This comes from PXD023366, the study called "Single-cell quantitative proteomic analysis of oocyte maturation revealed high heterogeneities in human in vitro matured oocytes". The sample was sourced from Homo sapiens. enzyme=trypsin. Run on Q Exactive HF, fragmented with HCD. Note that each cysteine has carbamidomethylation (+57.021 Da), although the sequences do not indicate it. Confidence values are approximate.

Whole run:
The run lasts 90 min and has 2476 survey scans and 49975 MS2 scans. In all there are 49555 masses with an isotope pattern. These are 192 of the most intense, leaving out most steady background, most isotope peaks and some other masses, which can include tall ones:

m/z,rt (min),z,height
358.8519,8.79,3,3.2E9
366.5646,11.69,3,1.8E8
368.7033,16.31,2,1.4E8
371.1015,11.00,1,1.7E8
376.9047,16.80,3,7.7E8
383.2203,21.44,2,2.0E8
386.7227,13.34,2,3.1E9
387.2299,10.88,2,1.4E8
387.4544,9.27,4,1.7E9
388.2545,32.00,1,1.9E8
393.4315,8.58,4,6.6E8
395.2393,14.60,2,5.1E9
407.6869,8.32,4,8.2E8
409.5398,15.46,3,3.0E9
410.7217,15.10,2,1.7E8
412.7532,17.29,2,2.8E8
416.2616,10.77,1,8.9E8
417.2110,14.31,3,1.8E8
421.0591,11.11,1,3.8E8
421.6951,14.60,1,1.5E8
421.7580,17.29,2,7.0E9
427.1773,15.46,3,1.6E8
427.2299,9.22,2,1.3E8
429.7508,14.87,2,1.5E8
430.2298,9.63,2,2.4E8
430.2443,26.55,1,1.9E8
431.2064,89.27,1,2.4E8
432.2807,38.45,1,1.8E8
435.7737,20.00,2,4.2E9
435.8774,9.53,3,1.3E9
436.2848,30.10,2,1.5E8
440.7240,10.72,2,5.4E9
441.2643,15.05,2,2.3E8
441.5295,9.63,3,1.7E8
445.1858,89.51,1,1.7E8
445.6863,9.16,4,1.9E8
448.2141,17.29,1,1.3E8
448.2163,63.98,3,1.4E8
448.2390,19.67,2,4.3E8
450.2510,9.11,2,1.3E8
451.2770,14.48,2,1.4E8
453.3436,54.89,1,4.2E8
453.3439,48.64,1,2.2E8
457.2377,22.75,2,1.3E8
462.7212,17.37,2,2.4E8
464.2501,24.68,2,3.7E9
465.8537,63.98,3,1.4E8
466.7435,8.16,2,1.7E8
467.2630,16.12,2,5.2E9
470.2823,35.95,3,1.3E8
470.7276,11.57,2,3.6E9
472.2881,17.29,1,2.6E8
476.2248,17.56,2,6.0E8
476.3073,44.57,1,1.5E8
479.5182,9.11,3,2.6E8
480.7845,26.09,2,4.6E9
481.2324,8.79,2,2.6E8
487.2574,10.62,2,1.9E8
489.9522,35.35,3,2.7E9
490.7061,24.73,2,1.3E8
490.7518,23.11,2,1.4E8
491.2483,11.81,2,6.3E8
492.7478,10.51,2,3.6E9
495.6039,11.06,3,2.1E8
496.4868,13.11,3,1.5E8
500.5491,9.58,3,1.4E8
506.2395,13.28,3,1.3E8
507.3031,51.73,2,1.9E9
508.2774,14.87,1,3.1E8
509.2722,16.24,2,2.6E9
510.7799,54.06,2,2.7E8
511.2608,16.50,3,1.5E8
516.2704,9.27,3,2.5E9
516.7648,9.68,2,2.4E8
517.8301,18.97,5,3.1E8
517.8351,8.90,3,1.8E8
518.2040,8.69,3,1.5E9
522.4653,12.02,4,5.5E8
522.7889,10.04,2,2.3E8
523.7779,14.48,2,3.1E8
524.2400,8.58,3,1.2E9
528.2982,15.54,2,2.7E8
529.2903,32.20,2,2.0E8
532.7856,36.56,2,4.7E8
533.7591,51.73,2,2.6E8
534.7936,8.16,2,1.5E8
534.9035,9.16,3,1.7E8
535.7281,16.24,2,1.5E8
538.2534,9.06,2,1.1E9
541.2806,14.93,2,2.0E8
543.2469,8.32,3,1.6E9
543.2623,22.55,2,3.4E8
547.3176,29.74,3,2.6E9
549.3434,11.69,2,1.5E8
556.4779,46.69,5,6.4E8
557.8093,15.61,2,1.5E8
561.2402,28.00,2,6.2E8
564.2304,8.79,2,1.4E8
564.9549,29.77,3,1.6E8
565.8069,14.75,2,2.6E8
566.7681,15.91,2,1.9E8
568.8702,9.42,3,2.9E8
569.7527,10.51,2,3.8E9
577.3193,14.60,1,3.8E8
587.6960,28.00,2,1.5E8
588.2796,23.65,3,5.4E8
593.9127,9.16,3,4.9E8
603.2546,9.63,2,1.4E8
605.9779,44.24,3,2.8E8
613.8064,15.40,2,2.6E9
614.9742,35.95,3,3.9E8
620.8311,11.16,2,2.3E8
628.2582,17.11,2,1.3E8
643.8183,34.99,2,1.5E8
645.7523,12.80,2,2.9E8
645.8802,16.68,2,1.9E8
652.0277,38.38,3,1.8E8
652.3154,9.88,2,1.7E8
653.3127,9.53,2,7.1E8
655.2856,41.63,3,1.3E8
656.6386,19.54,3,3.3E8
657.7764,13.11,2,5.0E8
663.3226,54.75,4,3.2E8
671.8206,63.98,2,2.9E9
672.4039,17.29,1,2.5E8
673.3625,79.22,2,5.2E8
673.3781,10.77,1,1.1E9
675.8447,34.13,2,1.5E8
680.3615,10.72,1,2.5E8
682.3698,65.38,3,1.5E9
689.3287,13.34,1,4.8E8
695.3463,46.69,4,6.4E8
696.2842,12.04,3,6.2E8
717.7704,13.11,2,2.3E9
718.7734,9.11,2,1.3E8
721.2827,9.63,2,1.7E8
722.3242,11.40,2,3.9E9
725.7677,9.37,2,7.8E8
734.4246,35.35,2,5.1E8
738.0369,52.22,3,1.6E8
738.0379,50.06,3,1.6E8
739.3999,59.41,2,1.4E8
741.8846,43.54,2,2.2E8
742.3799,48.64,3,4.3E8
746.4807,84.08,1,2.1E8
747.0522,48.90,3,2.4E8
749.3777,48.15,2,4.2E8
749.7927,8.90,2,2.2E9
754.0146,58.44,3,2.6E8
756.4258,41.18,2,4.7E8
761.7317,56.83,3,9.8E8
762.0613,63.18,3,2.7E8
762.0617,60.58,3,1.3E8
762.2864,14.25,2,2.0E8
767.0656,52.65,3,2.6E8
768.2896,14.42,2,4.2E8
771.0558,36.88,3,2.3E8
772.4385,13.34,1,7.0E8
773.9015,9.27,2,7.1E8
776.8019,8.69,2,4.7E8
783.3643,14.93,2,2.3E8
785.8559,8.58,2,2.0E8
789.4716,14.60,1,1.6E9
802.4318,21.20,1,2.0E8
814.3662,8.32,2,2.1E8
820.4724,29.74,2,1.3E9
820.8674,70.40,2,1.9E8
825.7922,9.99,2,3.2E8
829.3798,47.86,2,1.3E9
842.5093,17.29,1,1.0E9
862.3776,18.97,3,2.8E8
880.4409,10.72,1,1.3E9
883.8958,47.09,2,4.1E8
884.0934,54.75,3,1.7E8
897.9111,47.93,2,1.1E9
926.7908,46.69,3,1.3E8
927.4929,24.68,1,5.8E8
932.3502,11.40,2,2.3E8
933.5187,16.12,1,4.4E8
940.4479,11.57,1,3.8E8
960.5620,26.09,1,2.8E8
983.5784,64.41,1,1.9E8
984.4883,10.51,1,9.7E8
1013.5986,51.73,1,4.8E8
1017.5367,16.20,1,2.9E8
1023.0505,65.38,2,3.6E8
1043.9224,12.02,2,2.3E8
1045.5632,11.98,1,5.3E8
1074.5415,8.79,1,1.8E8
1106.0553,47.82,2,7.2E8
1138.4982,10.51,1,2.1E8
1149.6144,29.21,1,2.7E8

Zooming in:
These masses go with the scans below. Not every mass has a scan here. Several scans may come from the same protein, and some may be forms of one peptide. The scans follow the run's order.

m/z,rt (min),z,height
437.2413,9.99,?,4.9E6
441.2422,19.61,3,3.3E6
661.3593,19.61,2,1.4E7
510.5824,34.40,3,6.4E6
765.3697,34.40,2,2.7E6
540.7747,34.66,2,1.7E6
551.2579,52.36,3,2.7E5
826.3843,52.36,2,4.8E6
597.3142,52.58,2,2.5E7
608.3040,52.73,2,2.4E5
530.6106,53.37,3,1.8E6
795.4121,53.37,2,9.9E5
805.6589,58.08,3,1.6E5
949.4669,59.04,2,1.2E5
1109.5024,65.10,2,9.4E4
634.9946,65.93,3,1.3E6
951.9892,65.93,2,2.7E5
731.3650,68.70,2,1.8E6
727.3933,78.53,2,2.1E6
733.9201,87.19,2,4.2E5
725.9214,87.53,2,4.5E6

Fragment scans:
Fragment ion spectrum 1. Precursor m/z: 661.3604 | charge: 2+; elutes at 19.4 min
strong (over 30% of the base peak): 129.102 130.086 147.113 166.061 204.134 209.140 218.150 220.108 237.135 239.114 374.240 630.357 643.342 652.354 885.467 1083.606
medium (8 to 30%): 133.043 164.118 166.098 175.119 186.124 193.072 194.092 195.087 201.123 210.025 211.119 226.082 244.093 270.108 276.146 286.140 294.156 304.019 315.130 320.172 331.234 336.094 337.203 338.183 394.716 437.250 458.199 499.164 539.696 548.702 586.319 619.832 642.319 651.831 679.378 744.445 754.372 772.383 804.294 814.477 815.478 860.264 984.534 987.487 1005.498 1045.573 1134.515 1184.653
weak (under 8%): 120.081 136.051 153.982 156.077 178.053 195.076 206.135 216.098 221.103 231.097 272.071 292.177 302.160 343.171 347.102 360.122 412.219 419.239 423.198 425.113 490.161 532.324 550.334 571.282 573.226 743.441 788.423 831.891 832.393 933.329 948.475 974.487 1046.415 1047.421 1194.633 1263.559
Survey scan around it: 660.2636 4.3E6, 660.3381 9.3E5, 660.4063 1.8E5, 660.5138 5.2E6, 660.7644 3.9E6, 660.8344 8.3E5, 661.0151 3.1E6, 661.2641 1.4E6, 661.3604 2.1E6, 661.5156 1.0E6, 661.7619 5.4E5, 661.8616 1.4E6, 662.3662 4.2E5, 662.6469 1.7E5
First choice: HTVVLEGPDGIGK
Confidence: 99%
Next best: none
Fragment ions:
129.102	y1-H2O
130.086	y1-NH3
147.113	y1
186.124	y2-H2O
204.134	y2
211.119	a2
221.103	b2-H2O
239.114	b2
270.108	internal GPD
286.140	internal DGI
320.172	b3-H2O
338.183	b3
374.240	y4
419.239	b4-H2O
437.250	b4
532.324	b5-H2O
550.334	b5
586.319	y6
643.342	y7
652.354	p-H2O++
679.378	b6
754.372	y8-H2O
772.383	y8
885.467	y9
948.475	b9
984.534	y10
987.487	b10-H2O
1005.498	b10
1083.606	y11
1184.653	y12

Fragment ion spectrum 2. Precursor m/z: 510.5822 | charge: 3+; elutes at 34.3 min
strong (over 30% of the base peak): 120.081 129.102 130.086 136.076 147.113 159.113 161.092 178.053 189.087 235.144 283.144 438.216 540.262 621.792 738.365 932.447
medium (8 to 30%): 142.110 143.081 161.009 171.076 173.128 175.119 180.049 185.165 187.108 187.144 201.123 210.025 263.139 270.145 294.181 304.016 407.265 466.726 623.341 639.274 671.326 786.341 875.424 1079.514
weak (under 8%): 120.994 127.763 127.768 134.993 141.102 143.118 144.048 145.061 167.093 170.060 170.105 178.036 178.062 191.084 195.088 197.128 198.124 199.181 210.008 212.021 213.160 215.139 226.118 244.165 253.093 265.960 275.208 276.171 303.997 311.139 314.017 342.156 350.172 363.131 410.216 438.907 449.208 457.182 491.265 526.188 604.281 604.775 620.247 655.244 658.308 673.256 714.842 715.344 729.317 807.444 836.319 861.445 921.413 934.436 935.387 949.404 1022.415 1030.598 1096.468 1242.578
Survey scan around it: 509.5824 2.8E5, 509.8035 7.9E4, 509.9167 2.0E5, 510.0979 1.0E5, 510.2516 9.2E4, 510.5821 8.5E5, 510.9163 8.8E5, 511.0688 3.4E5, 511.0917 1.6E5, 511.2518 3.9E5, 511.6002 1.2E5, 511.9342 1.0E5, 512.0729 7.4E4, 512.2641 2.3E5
First choice: TSVYFGHDSELFK
Confidence: 99%
Next best: none
Fragment ions:
120.081	Imm-F
129.102	y1-H2O
130.086	y1-NH3
136.076	Imm-Y
147.113	y1
159.113	internal SV-CO
161.092	a2
167.093	internal GH-CO
171.076	b2-H2O
187.108	internal SV
189.087	b2
195.088	internal GH
235.144	internal VY-CO
253.093	internal HD
263.139	internal VY
270.145	b3-H2O
276.171	y2-H2O
283.144	internal YF-CO
294.181	y2
311.139	internal YF
342.156	internal FGH
350.172	internal SVY
407.265	y3
438.216	y7++
457.182	internal FGHD
466.726	y8++
540.262	y9++
621.792	y10++
623.341	y5
671.326	y11++
714.842	y12++
715.344	y12++ isotope
738.365	y6
875.424	y7
932.447	y8
1079.514	y9
1242.578	y10

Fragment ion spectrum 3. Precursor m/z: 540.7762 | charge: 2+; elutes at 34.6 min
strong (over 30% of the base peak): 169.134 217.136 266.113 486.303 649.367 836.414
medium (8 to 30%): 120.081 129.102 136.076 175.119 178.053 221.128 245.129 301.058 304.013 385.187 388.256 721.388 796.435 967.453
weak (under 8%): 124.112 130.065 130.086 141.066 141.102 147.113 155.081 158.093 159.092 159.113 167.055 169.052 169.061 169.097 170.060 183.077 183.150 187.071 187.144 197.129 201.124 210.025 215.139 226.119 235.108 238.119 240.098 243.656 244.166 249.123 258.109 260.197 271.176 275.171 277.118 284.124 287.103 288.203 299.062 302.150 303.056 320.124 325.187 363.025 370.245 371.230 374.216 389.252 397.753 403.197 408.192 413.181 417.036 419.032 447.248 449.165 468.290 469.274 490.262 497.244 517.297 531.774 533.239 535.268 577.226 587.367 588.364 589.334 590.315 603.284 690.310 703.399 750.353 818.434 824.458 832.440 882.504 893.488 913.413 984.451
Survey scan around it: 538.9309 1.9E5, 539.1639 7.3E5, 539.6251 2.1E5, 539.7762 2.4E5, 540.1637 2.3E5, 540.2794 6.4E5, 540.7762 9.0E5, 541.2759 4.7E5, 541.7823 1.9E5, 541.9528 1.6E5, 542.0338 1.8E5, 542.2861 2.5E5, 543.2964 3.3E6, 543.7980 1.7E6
First choice: IMDGFEQLK
Confidence: 99%
Next best: none
Fragment ions:
120.081	Imm-F
129.102	y1-H2O
130.086	y1-NH3
147.113	y1
217.136	a2
245.129	b2
260.197	y2
320.124	internal DGF
370.245	y3-H2O
371.230	y3-NH3
388.256	y3
449.165	internal DGFE
517.297	y4
721.388	y6
836.414	y7
967.453	y8

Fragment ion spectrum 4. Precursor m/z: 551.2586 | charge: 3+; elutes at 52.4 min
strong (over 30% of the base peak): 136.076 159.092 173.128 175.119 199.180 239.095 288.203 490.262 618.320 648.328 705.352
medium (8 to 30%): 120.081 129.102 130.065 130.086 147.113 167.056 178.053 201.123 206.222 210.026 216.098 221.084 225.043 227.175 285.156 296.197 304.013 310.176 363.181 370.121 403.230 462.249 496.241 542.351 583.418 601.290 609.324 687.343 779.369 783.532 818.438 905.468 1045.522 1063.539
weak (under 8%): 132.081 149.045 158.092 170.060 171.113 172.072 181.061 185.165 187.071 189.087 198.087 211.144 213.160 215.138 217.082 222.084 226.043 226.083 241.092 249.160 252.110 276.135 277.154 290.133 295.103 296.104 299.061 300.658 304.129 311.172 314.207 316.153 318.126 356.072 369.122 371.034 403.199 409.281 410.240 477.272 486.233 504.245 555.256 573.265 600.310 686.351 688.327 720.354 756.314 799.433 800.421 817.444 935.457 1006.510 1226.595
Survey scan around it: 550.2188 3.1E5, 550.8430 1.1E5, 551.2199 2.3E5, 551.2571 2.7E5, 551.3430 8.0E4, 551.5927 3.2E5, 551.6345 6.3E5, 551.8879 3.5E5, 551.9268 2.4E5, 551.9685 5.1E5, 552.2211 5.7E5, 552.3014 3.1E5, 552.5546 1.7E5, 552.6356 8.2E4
First choice: NGLSESEGVMWVGMR
Confidence: 99%
Next best: none
Fragment ions:
158.092	y1-NH3
159.092	Imm-W
172.072	b2
175.119	y1
285.156	b3
316.153	y5-NH3++
363.181	y3
462.249	y4
648.328	y5
756.314	b8-H2O
779.369	y6
935.457	y8
Probable second peptide in the scan: LLSLYGTSLSQSDIR [z=3] - b2 227.175, y2 288.203, b3 314.207, y3 403.230, y4 490.262, y5 618.320, y6 705.352, y7 818.438, y8 905.468, y9 1006.510, y10 1063.539, y11 1226.595

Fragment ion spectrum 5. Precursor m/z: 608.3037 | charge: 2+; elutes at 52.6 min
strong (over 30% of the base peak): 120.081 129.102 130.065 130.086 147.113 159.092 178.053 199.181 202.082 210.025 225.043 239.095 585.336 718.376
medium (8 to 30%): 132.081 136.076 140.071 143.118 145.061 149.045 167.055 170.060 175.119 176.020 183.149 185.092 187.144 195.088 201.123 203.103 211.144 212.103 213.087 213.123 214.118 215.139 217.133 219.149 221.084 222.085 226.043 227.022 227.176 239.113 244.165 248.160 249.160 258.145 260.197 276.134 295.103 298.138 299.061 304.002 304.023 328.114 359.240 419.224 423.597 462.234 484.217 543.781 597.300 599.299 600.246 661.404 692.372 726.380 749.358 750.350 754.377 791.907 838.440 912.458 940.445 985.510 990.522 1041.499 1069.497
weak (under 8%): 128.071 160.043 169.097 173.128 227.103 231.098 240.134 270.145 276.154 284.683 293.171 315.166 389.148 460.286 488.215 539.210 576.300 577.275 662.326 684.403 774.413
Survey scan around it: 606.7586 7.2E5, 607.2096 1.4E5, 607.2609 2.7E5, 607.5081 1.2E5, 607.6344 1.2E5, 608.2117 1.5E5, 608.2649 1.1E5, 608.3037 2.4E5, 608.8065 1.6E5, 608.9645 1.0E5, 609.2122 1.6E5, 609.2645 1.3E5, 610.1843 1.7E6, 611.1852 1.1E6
First choice: no reliable match

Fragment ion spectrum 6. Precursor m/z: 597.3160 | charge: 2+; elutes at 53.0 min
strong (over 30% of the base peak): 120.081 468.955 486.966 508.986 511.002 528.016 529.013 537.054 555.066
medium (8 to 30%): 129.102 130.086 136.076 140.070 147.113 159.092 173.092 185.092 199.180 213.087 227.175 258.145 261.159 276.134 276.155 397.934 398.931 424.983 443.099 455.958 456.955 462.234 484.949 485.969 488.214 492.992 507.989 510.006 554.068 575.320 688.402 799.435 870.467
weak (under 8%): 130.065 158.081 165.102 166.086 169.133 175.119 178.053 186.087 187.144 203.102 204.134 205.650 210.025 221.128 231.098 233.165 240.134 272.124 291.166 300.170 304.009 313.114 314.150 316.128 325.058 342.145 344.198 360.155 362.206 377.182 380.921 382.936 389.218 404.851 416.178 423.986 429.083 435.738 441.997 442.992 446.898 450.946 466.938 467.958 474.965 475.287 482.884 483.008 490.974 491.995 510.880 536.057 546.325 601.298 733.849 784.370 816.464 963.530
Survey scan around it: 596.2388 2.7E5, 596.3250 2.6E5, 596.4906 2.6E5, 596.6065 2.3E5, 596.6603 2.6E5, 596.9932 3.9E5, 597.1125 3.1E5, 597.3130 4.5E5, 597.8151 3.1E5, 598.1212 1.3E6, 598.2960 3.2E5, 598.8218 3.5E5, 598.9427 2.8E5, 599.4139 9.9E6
First choice: ETFQLIWEK
Confidence: 99%
Next best: none
Fragment ions:
120.081	Imm-F
129.102	y1-H2O
130.086	y1-NH3
147.113	y1
159.092	Imm-W
203.102	a2
213.087	b2-H2O
231.098	b2
258.145	y2-H2O
276.155	y2
360.155	b3-H2O
462.234	y3
488.214	b4-H2O
575.320	y4
601.298	b5-H2O
688.402	y5
799.435	y6-NH3
816.464	y6
963.530	y7

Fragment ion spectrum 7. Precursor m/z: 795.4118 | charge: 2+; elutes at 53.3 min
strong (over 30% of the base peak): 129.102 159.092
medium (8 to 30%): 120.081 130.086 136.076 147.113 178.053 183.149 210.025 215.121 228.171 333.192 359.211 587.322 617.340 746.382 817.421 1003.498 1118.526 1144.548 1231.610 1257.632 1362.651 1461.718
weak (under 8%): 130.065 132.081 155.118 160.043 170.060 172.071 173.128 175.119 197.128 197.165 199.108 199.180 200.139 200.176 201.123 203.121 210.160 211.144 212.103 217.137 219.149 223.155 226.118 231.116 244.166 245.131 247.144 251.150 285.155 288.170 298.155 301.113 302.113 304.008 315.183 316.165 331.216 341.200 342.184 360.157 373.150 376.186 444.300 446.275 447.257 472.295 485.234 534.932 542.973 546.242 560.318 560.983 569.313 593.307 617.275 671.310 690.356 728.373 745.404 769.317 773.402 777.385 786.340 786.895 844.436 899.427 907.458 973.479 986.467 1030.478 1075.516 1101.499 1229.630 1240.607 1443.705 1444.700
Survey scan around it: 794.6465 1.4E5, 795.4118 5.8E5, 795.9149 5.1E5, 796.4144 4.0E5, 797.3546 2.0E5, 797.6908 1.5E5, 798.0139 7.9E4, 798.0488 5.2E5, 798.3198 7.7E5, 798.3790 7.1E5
First choice: KVMLDWAEGNLWK
Confidence: 99%
Next best: none
Fragment ions:
129.102	y1-H2O
130.086	y1-NH3
147.113	y1
159.092	Imm-W
172.071	internal GN
200.176	a2
203.121	internal VM-CO
210.160	b2-H2O
211.144	b2-NH3
217.137	internal ML-CO
228.171	b2
231.116	internal VM
245.131	internal ML
285.155	internal GNL
301.113	internal EGN
302.113	internal DW
315.183	y2-H2O
316.165	y2-NH3
331.216	a3
333.192	y2
341.200	b3-H2O
342.184	b3-NH3
359.211	b3
360.157	internal MLD
373.150	internal DWA
444.300	a4
446.275	y3
472.295	b4
546.242	internal MLDW
560.318	y4
569.313	b5-H2O
587.322	b5
617.340	y5
728.373	y6-H2O
745.404	a6
746.382	y6
773.402	b6
786.895	p-NH3++
817.421	y7
844.436	b7
973.479	b8
986.467	y8-NH3
1003.498	y8
1101.499	y9-NH3
1118.526	y9
1144.548	b10
1229.630	a11
1231.610	y10
1240.607	b11-NH3
1257.632	b11
1362.651	y11
1443.705	b12
1444.700	y12-NH3
1461.718	y12

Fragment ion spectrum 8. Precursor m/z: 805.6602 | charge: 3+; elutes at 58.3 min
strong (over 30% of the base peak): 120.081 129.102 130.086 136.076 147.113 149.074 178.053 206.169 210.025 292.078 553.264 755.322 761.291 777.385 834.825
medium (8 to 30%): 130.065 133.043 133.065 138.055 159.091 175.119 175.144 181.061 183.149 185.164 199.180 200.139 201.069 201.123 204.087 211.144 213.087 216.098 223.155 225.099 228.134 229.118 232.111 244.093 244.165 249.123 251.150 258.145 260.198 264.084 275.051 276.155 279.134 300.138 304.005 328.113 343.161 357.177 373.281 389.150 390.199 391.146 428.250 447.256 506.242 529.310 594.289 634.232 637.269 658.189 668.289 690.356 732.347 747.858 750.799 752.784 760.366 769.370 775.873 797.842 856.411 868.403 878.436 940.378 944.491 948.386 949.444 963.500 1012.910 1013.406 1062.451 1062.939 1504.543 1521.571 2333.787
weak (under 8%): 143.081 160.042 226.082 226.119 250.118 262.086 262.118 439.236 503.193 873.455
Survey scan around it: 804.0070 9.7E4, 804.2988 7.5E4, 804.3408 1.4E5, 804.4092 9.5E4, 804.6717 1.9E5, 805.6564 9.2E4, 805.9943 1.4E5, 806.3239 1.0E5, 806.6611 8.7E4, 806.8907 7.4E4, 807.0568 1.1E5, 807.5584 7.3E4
First choice: MCVENIFPDDSGCISDYNEK with a sodium ion in place of a proton (+21.982 Da); the site is not settled
Confidence: 90%
Next best: none
Fragment ions:
120.081	Imm-F
129.102	y1-H2O
130.086	y1-NH3
133.043	Imm-C(cam)
136.076	Imm-Y
147.113	y1
258.145	y2-H2O
264.084	a2
276.155	y2
292.078	b2
343.161	internal VEN
357.177	internal ENI
389.150	internal CVE
390.199	y3
391.146	b3
503.193	internal CVEN
553.264	y4
634.232	b5
668.289	y5
752.784	y13-NH3++
755.322	y6
761.291	y13++
834.825	y14++
868.403	y7
948.386	y16++
1012.910	y17++
1013.406	y17++ isotope
1062.451	y18++
1504.543	y13-NH3
1521.571	y13

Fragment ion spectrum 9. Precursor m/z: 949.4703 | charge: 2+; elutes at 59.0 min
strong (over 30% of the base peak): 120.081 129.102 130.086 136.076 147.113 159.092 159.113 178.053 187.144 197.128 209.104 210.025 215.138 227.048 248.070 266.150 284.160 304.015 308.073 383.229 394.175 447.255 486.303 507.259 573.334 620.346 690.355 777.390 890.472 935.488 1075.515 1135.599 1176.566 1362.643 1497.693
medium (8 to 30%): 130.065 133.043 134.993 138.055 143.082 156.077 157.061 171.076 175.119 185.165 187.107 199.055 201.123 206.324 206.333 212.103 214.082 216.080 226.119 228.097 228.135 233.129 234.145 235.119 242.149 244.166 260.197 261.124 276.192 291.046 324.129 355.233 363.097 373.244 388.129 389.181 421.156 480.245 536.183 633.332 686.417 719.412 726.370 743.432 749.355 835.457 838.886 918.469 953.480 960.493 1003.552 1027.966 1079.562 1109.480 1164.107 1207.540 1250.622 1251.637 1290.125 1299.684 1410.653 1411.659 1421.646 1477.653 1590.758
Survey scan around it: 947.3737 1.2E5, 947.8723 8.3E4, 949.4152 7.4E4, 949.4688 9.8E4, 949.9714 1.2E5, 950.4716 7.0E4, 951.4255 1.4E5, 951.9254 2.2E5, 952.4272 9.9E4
First choice: LTSVSCDSISEVLLCSK
Confidence: 99%
Next best: none
Fragment ions:
129.102	y1-H2O
130.086	y1-NH3
133.043	Imm-C(cam)
147.113	y1
187.144	a2
197.128	b2-H2O
215.138	b2
234.145	y2
284.160	b3-H2O
363.097	internal SCD
383.229	b4-H2O
394.175	y3
507.259	y4
620.346	y5
719.412	y6
749.355	y13++
918.469	y8-NH3
935.488	y8
1135.599	y10
1250.622	y11
1410.653	y12
1411.659	y12 isotope
1497.693	y13

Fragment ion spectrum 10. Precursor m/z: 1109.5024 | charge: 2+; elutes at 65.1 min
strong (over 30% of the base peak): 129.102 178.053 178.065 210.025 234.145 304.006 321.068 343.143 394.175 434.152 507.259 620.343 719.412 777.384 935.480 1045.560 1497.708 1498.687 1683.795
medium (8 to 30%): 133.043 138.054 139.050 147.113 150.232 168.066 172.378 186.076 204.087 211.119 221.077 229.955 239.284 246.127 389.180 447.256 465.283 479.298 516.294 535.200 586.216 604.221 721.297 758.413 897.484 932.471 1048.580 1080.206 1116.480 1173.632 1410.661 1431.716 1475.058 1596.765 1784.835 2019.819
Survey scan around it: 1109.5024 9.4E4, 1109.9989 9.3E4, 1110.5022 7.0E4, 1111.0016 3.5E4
Compared with scan 9, the neutral mass is about 320.06 Da heavier. Recurring here: that scan's y1, y2, y3, y4, y5, y6, y8 and y12. Shifted by that mass: scan 9's b2 to 535.200 (b4 here).
First choice: CCLTSVSCDSISEVLLCSK
Confidence: 99%
Next best: none
Fragment ions:
129.102	y1-H2O
133.043	a1
147.113	y1
234.145	y2
321.068	b2
394.175	y3
434.152	b3
507.259	y4
535.200	b4
604.221	b5-H2O
620.343	y5
719.412	y6
721.297	b6
935.480	y8
1410.661	y12
1596.765	y14
1683.795	y15
1784.835	y16

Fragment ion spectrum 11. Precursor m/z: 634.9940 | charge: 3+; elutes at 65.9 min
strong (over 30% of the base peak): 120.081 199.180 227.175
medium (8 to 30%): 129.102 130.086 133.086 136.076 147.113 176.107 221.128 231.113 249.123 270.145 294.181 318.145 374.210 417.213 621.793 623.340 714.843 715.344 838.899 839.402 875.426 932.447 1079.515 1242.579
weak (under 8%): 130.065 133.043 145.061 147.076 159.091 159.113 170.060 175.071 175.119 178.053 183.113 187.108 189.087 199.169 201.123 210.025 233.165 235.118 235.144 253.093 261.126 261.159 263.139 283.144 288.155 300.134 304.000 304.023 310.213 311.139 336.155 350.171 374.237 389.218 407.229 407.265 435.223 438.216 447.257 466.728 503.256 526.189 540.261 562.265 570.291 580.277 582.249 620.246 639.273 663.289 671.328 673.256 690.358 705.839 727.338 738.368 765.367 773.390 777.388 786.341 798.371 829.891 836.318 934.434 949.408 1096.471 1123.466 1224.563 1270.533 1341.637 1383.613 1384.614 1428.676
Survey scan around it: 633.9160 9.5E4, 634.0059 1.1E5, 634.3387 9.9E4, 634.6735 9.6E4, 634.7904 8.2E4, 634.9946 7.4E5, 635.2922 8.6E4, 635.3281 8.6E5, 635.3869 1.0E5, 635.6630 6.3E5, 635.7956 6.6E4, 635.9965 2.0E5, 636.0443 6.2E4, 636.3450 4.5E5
Against scan 2, this peptide measures about 373.24 Da heavier. The peaks in common include that scan's y8, y8++, y9, y9++, y10, y10++, y11++ and y12++.
First choice: LIFTSVYFGHDSELFK
Confidence: 99%
Next best: none
Fragment ions:
120.081	Imm-F
129.102	y1-H2O
130.086	y1-NH3
136.076	Imm-Y
147.113	y1
159.113	internal SV-CO
187.108	internal SV
189.087	internal TS
199.180	a2
221.128	internal FT-CO
227.175	b2
231.113	internal FT-H2O
233.165	internal IF-CO
235.144	internal VY-CO
249.123	internal FT
253.093	internal HD
261.159	internal IF
263.139	internal VY
270.145	internal TSV-H2O
283.144	internal YF-CO
288.155	internal TSV
294.181	y2
311.139	internal YF
318.145	internal FTS-H2O
336.155	internal FTS
350.171	internal SVY
407.265	y3
435.223	internal FTSV
438.216	y7++
466.728	y8++
540.261	y9++
621.793	y10++
623.340	y5
671.328	y11++
705.839	y12-H2O++
714.843	y12++
715.344	y12++ isotope
738.368	y6
765.367	y13++
829.891	y14-H2O++
838.899	y14++
839.402	y14++ isotope
875.426	y7
932.447	y8
1079.515	y9
1224.563	y10-H2O
1242.579	y10
1341.637	y11
1428.676	y12

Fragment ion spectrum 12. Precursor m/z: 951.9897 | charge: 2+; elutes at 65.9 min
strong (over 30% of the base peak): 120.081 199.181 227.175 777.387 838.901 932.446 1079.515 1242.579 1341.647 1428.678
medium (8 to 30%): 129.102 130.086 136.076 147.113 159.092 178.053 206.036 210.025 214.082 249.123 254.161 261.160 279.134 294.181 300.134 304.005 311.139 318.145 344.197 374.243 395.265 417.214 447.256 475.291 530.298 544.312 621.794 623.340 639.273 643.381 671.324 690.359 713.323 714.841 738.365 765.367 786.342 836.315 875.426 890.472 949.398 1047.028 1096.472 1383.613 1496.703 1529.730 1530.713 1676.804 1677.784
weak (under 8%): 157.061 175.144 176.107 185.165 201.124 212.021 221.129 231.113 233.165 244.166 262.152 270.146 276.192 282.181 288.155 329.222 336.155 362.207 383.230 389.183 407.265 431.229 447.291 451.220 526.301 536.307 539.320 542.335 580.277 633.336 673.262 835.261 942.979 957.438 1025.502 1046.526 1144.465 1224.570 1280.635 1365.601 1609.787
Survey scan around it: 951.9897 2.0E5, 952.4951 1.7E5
The same neutral mass as scan 11, in a different charge state and at about the same time. Shared peaks include scan 11's y10, y10++, y11, y11++, y12, y12++, y13++ and y14++.
First choice: LIFTSVYFGHDSELFK
Confidence: 99%
Next best: none
Fragment ions:
120.081	Imm-F
129.102	y1-H2O
130.086	y1-NH3
136.076	Imm-Y
147.113	y1
199.181	a2
221.129	internal FT-CO
227.175	b2
231.113	internal FT-H2O
233.165	internal IF-CO
249.123	internal FT
261.160	internal IF
270.146	internal TSV-H2O
288.155	internal TSV
294.181	y2
311.139	internal YF
318.145	internal FTS-H2O
336.155	internal FTS
344.197	internal IFT-H2O
362.207	internal IFT
374.243	b3
407.265	y3
451.220	internal TSVY
475.291	b4
536.307	y4
544.312	b5-H2O
621.794	y10++
623.340	y5
643.381	b6-H2O
671.324	y11++
714.841	y12++
738.365	y6
765.367	y13++
838.901	y14++
875.426	y7
932.446	y8
942.979	p-H2O++
1079.515	y9
1224.570	y10-H2O
1242.579	y10
1280.635	b11
1341.647	y11
1428.678	y12
1496.703	b13
1529.730	y13
1609.787	b14
1676.804	y14

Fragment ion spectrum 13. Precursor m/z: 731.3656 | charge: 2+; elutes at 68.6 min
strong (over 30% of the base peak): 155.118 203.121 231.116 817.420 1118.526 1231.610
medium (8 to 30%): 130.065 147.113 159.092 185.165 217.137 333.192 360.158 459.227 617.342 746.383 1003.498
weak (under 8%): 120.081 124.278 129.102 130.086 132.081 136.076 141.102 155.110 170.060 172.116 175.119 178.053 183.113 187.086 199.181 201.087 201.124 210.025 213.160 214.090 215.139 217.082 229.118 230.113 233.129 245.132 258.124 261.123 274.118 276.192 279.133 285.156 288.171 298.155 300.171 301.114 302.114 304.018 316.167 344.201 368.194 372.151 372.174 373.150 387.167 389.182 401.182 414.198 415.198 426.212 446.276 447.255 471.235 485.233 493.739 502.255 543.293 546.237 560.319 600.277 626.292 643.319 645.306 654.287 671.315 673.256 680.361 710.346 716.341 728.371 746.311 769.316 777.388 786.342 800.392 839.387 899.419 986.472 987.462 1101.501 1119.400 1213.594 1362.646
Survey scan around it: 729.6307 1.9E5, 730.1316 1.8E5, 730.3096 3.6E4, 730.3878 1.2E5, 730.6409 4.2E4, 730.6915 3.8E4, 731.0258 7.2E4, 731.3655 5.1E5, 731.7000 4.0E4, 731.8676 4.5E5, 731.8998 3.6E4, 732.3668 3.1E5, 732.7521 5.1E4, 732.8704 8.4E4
Against scan 7, this peptide measures about 128.09 Da lighter. Shared peaks include that scan's y4, y5, y6, y7, y8, y9, y10 and y11. Moved by the same mass: scan 7's b3 to 231.116 (b2 here), b4 to 344.201 (b3 here), b5 to 459.227 (b4 here), b6 to 645.306 (b5 here), b7 to 716.341 (b6 here).
First choice: VMLDWAEGNLWK
Confidence: 99%
Next best: none
Fragment ions:
129.102	y1-H2O
130.086	y1-NH3
147.113	y1
159.092	Imm-W
201.087	internal AE
201.124	internal LD-CO
203.121	a2
217.137	internal ML-CO
229.118	internal LD
231.116	b2
245.132	internal ML
258.124	internal WA
274.118	internal DW-CO
285.156	internal GNL
300.171	internal LW
301.114	internal EGN
302.114	internal DW
316.167	y2-NH3
333.192	y2
344.201	b3
360.158	internal MLD
372.151	internal AEGN
373.150	internal DWA
387.167	internal WAE
414.198	internal EGNL
415.198	internal LDW
446.276	y3
459.227	b4
471.235	internal GNLW
493.739	y8-NH3++
502.255	y8++
543.293	y4-NH3
546.237	internal MLDW
560.319	y4
617.342	y5
645.306	b5
716.341	b6
728.371	y6-H2O
746.383	y6
800.392	y7-NH3
817.420	y7
986.472	y8-NH3
1003.498	y8
1101.501	y9-NH3
1118.526	y9
1213.594	y10-H2O
1231.610	y10
1362.646	y11

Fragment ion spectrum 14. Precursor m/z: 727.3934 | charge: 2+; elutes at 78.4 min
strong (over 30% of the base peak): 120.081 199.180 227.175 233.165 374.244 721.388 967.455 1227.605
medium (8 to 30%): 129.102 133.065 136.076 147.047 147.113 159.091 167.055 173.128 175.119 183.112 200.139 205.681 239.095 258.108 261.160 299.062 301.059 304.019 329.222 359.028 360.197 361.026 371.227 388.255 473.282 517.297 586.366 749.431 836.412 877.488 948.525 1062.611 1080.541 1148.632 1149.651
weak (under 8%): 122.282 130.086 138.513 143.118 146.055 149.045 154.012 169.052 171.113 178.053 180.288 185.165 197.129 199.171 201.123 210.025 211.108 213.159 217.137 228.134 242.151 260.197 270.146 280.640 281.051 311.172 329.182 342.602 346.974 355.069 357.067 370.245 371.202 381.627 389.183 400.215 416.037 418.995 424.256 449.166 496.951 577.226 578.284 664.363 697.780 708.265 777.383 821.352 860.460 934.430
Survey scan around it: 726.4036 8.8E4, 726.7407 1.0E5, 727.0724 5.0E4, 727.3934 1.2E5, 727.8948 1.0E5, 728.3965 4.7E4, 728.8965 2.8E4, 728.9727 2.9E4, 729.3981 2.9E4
Relative to scan 3, this peptide measures about 373.23 Da heavier. The peaks in common include scan 3's y1, y2, y3, y4, y6, y7 and y8.
First choice: ILFIMDGFEQLK
Confidence: 99%
Next best: none
Fragment ions:
120.081	Imm-F
129.102	y1-H2O
130.086	y1-NH3
147.113	y1
199.180	a2
227.175	b2
233.165	internal LF-CO
242.151	internal QL
258.108	internal EQ
260.197	y2
261.160	internal LF
370.245	y3-H2O
371.227	y3-NH3
374.244	b3
388.255	y3
449.166	internal DGFE
517.297	y4
664.363	y5
721.388	y6
836.412	y7
967.455	y8
1080.541	y9
1227.605	y10

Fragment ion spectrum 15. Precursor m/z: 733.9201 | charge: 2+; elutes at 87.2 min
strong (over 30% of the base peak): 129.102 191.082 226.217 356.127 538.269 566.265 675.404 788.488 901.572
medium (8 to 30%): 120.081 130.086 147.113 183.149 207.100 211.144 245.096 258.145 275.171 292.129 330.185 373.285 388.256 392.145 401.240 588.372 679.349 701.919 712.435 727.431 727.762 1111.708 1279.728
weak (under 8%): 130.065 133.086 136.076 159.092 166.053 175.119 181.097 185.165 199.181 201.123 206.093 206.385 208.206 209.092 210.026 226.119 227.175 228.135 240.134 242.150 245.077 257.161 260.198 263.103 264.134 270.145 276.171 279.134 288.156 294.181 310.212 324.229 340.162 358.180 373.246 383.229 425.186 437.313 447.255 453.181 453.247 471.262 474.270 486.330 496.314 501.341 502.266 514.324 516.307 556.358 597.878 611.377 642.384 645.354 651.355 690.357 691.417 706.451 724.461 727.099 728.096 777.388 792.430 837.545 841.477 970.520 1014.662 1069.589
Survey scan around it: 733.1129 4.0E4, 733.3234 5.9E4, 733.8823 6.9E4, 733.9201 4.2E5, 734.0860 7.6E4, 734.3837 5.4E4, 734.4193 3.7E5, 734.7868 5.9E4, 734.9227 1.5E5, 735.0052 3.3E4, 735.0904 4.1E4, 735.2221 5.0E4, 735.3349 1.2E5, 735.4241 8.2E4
First choice: [Gln->pyro-Glu]-QPM[Oxidation]PIILSSLLQK
Confidence: 99%
Next best: none
Fragment ions:
129.102	y1-H2O
130.086	y1-NH3
147.113	y1
181.097	a2
183.149	internal PI-CO
191.082	b2-H2O
199.181	internal II-CO
201.123	internal LS
209.092	b2
211.144	internal PI
227.175	internal II
242.150	internal LQ
245.096	internal PM[Oxidation]
257.161	y2-H2O
258.145	y2-NH3
270.145	internal LSS-H2O
275.171	y2
288.156	internal LSS
292.129	b3-CH4SO
324.229	internal PII
356.127	b3
358.180	internal M[Oxidation]PI
388.256	y3
401.240	internal ILSS
425.186	a4
437.313	internal PIIL
453.181	b4
471.262	internal M[Oxidation]PII
501.341	y4
502.266	b5-CH4SO
538.269	a5
556.358	y10++
566.265	b5
588.372	y5
611.377	internal PIILSS
651.355	a6
675.404	y6
679.349	b6
701.919	p-CH4SO++
788.488	y7
792.430	b7
901.572	y8
1014.662	y9
1111.708	y10

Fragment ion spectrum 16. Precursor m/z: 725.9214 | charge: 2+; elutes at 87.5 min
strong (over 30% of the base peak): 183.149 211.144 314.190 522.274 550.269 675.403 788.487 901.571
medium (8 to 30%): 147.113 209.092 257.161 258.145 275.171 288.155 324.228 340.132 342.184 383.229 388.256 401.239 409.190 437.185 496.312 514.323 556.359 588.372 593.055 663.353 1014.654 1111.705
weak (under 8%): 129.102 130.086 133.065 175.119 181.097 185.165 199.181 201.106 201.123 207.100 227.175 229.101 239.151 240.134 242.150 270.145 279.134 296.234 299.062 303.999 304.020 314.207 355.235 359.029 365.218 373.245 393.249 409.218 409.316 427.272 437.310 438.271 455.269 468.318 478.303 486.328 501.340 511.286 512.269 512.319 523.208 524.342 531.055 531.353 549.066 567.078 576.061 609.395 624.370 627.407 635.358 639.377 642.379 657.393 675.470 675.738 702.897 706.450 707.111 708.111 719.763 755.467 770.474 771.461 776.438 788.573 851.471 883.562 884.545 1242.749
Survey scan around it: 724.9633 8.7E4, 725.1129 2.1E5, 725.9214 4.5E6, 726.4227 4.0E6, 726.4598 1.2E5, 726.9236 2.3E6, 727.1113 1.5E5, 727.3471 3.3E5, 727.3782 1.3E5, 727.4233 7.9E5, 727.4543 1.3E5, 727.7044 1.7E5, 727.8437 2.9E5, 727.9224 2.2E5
Relative to scan 15, this peptide measures about 16.00 Da lighter. The peaks in common include that scan's y4, y5, y6, y7, y8, y9, y10 and y10++. Shifted by that mass: that scan's b3 to 340.132, b4 to 437.185, b5 to 550.269, b6 to 663.353, b7 to 776.438.
First choice: [Gln->pyro-Glu]-QPMPIILSSLLQK
Confidence: 99%
Next best: none
Fragment ions:
129.102	y1-H2O
130.086	y1-NH3
147.113	y1
181.097	a2
183.149	internal PI-CO
199.181	internal II-CO
201.106	internal PM-CO
201.123	internal LS
209.092	b2
211.144	internal PI
227.175	internal II
229.101	internal PM
242.150	internal LQ
257.161	y2-H2O
258.145	y2-NH3
270.145	internal LSS-H2O
275.171	y2
288.155	internal LSS
314.207	internal ILS
324.228	internal PII
340.132	b3
342.184	internal MPI
355.235	internal LLQ
388.256	y3
401.239	internal ILSS
409.190	a4
437.185	b4
437.310	internal PIIL
455.269	internal MPII
501.340	y4
522.274	a5
524.342	internal PIILS
550.269	b5
556.359	y10++
588.372	y5
635.358	a6
657.393	y6-H2O
663.353	b6
675.403	y6
770.474	y7-H2O
771.461	y7-NH3
776.438	b7
788.487	y7
883.562	y8-H2O
884.545	y8-NH3
901.571	y8
1014.654	y9
1111.705	y10
1242.749	y11

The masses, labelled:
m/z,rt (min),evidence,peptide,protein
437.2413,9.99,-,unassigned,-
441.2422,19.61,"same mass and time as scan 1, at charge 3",HTVVLEGPDGIGK,NLRP9
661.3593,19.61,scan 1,HTVVLEGPDGIGK,NLRP9
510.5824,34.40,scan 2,TSVYFGHDSELFK,NLRP9
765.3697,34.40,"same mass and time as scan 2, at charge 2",TSVYFGHDSELFK,NLRP9
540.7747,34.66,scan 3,IMDGFEQLK,NLRP9
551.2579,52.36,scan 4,NGLSESEGVMWVGMR,NLRP9
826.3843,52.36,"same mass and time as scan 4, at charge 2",NGLSESEGVMWVGMR,NLRP9
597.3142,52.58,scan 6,ETFQLIWEK,NLRP9
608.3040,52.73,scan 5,unassigned,-
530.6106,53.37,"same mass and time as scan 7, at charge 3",KVMLDWAEGNLWK,NLRP9
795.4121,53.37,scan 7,KVMLDWAEGNLWK,NLRP9
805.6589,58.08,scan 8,MCVENIFPDDSGCISDYNEK + a sodium ion in place of a proton (+21.982 Da) (site open),NLRP9
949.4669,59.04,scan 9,LTSVSCDSISEVLLCSK,NLRP9
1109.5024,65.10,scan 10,CCLTSVSCDSISEVLLCSK,NLRP9
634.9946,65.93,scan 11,LIFTSVYFGHDSELFK,NLRP9
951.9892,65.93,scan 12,LIFTSVYFGHDSELFK,NLRP9
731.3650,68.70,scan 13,VMLDWAEGNLWK,NLRP9
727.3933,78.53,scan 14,ILFIMDGFEQLK,NLRP9
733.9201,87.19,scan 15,[Gln->pyro-Glu]-QPM[Oxidation]PIILSSLLQK,NLRP9
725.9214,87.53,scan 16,[Gln->pyro-Glu]-QPMPIILSSLLQK,NLRP9

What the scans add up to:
- Scans 1, 2, 3, 4, 6, 7, 8, 9, 10, 11, 12, 13, 14, 15 and 16: 13 peptides of NACHT, LRR and PYD domains-containing protein 9 (NLRP9, Q7RTR0). These scans cover residues 105-113, 146-158, 164-176, 223-234, 251-263, 418-432, 596-615, 664-679 and 781-799 of its 991 residues.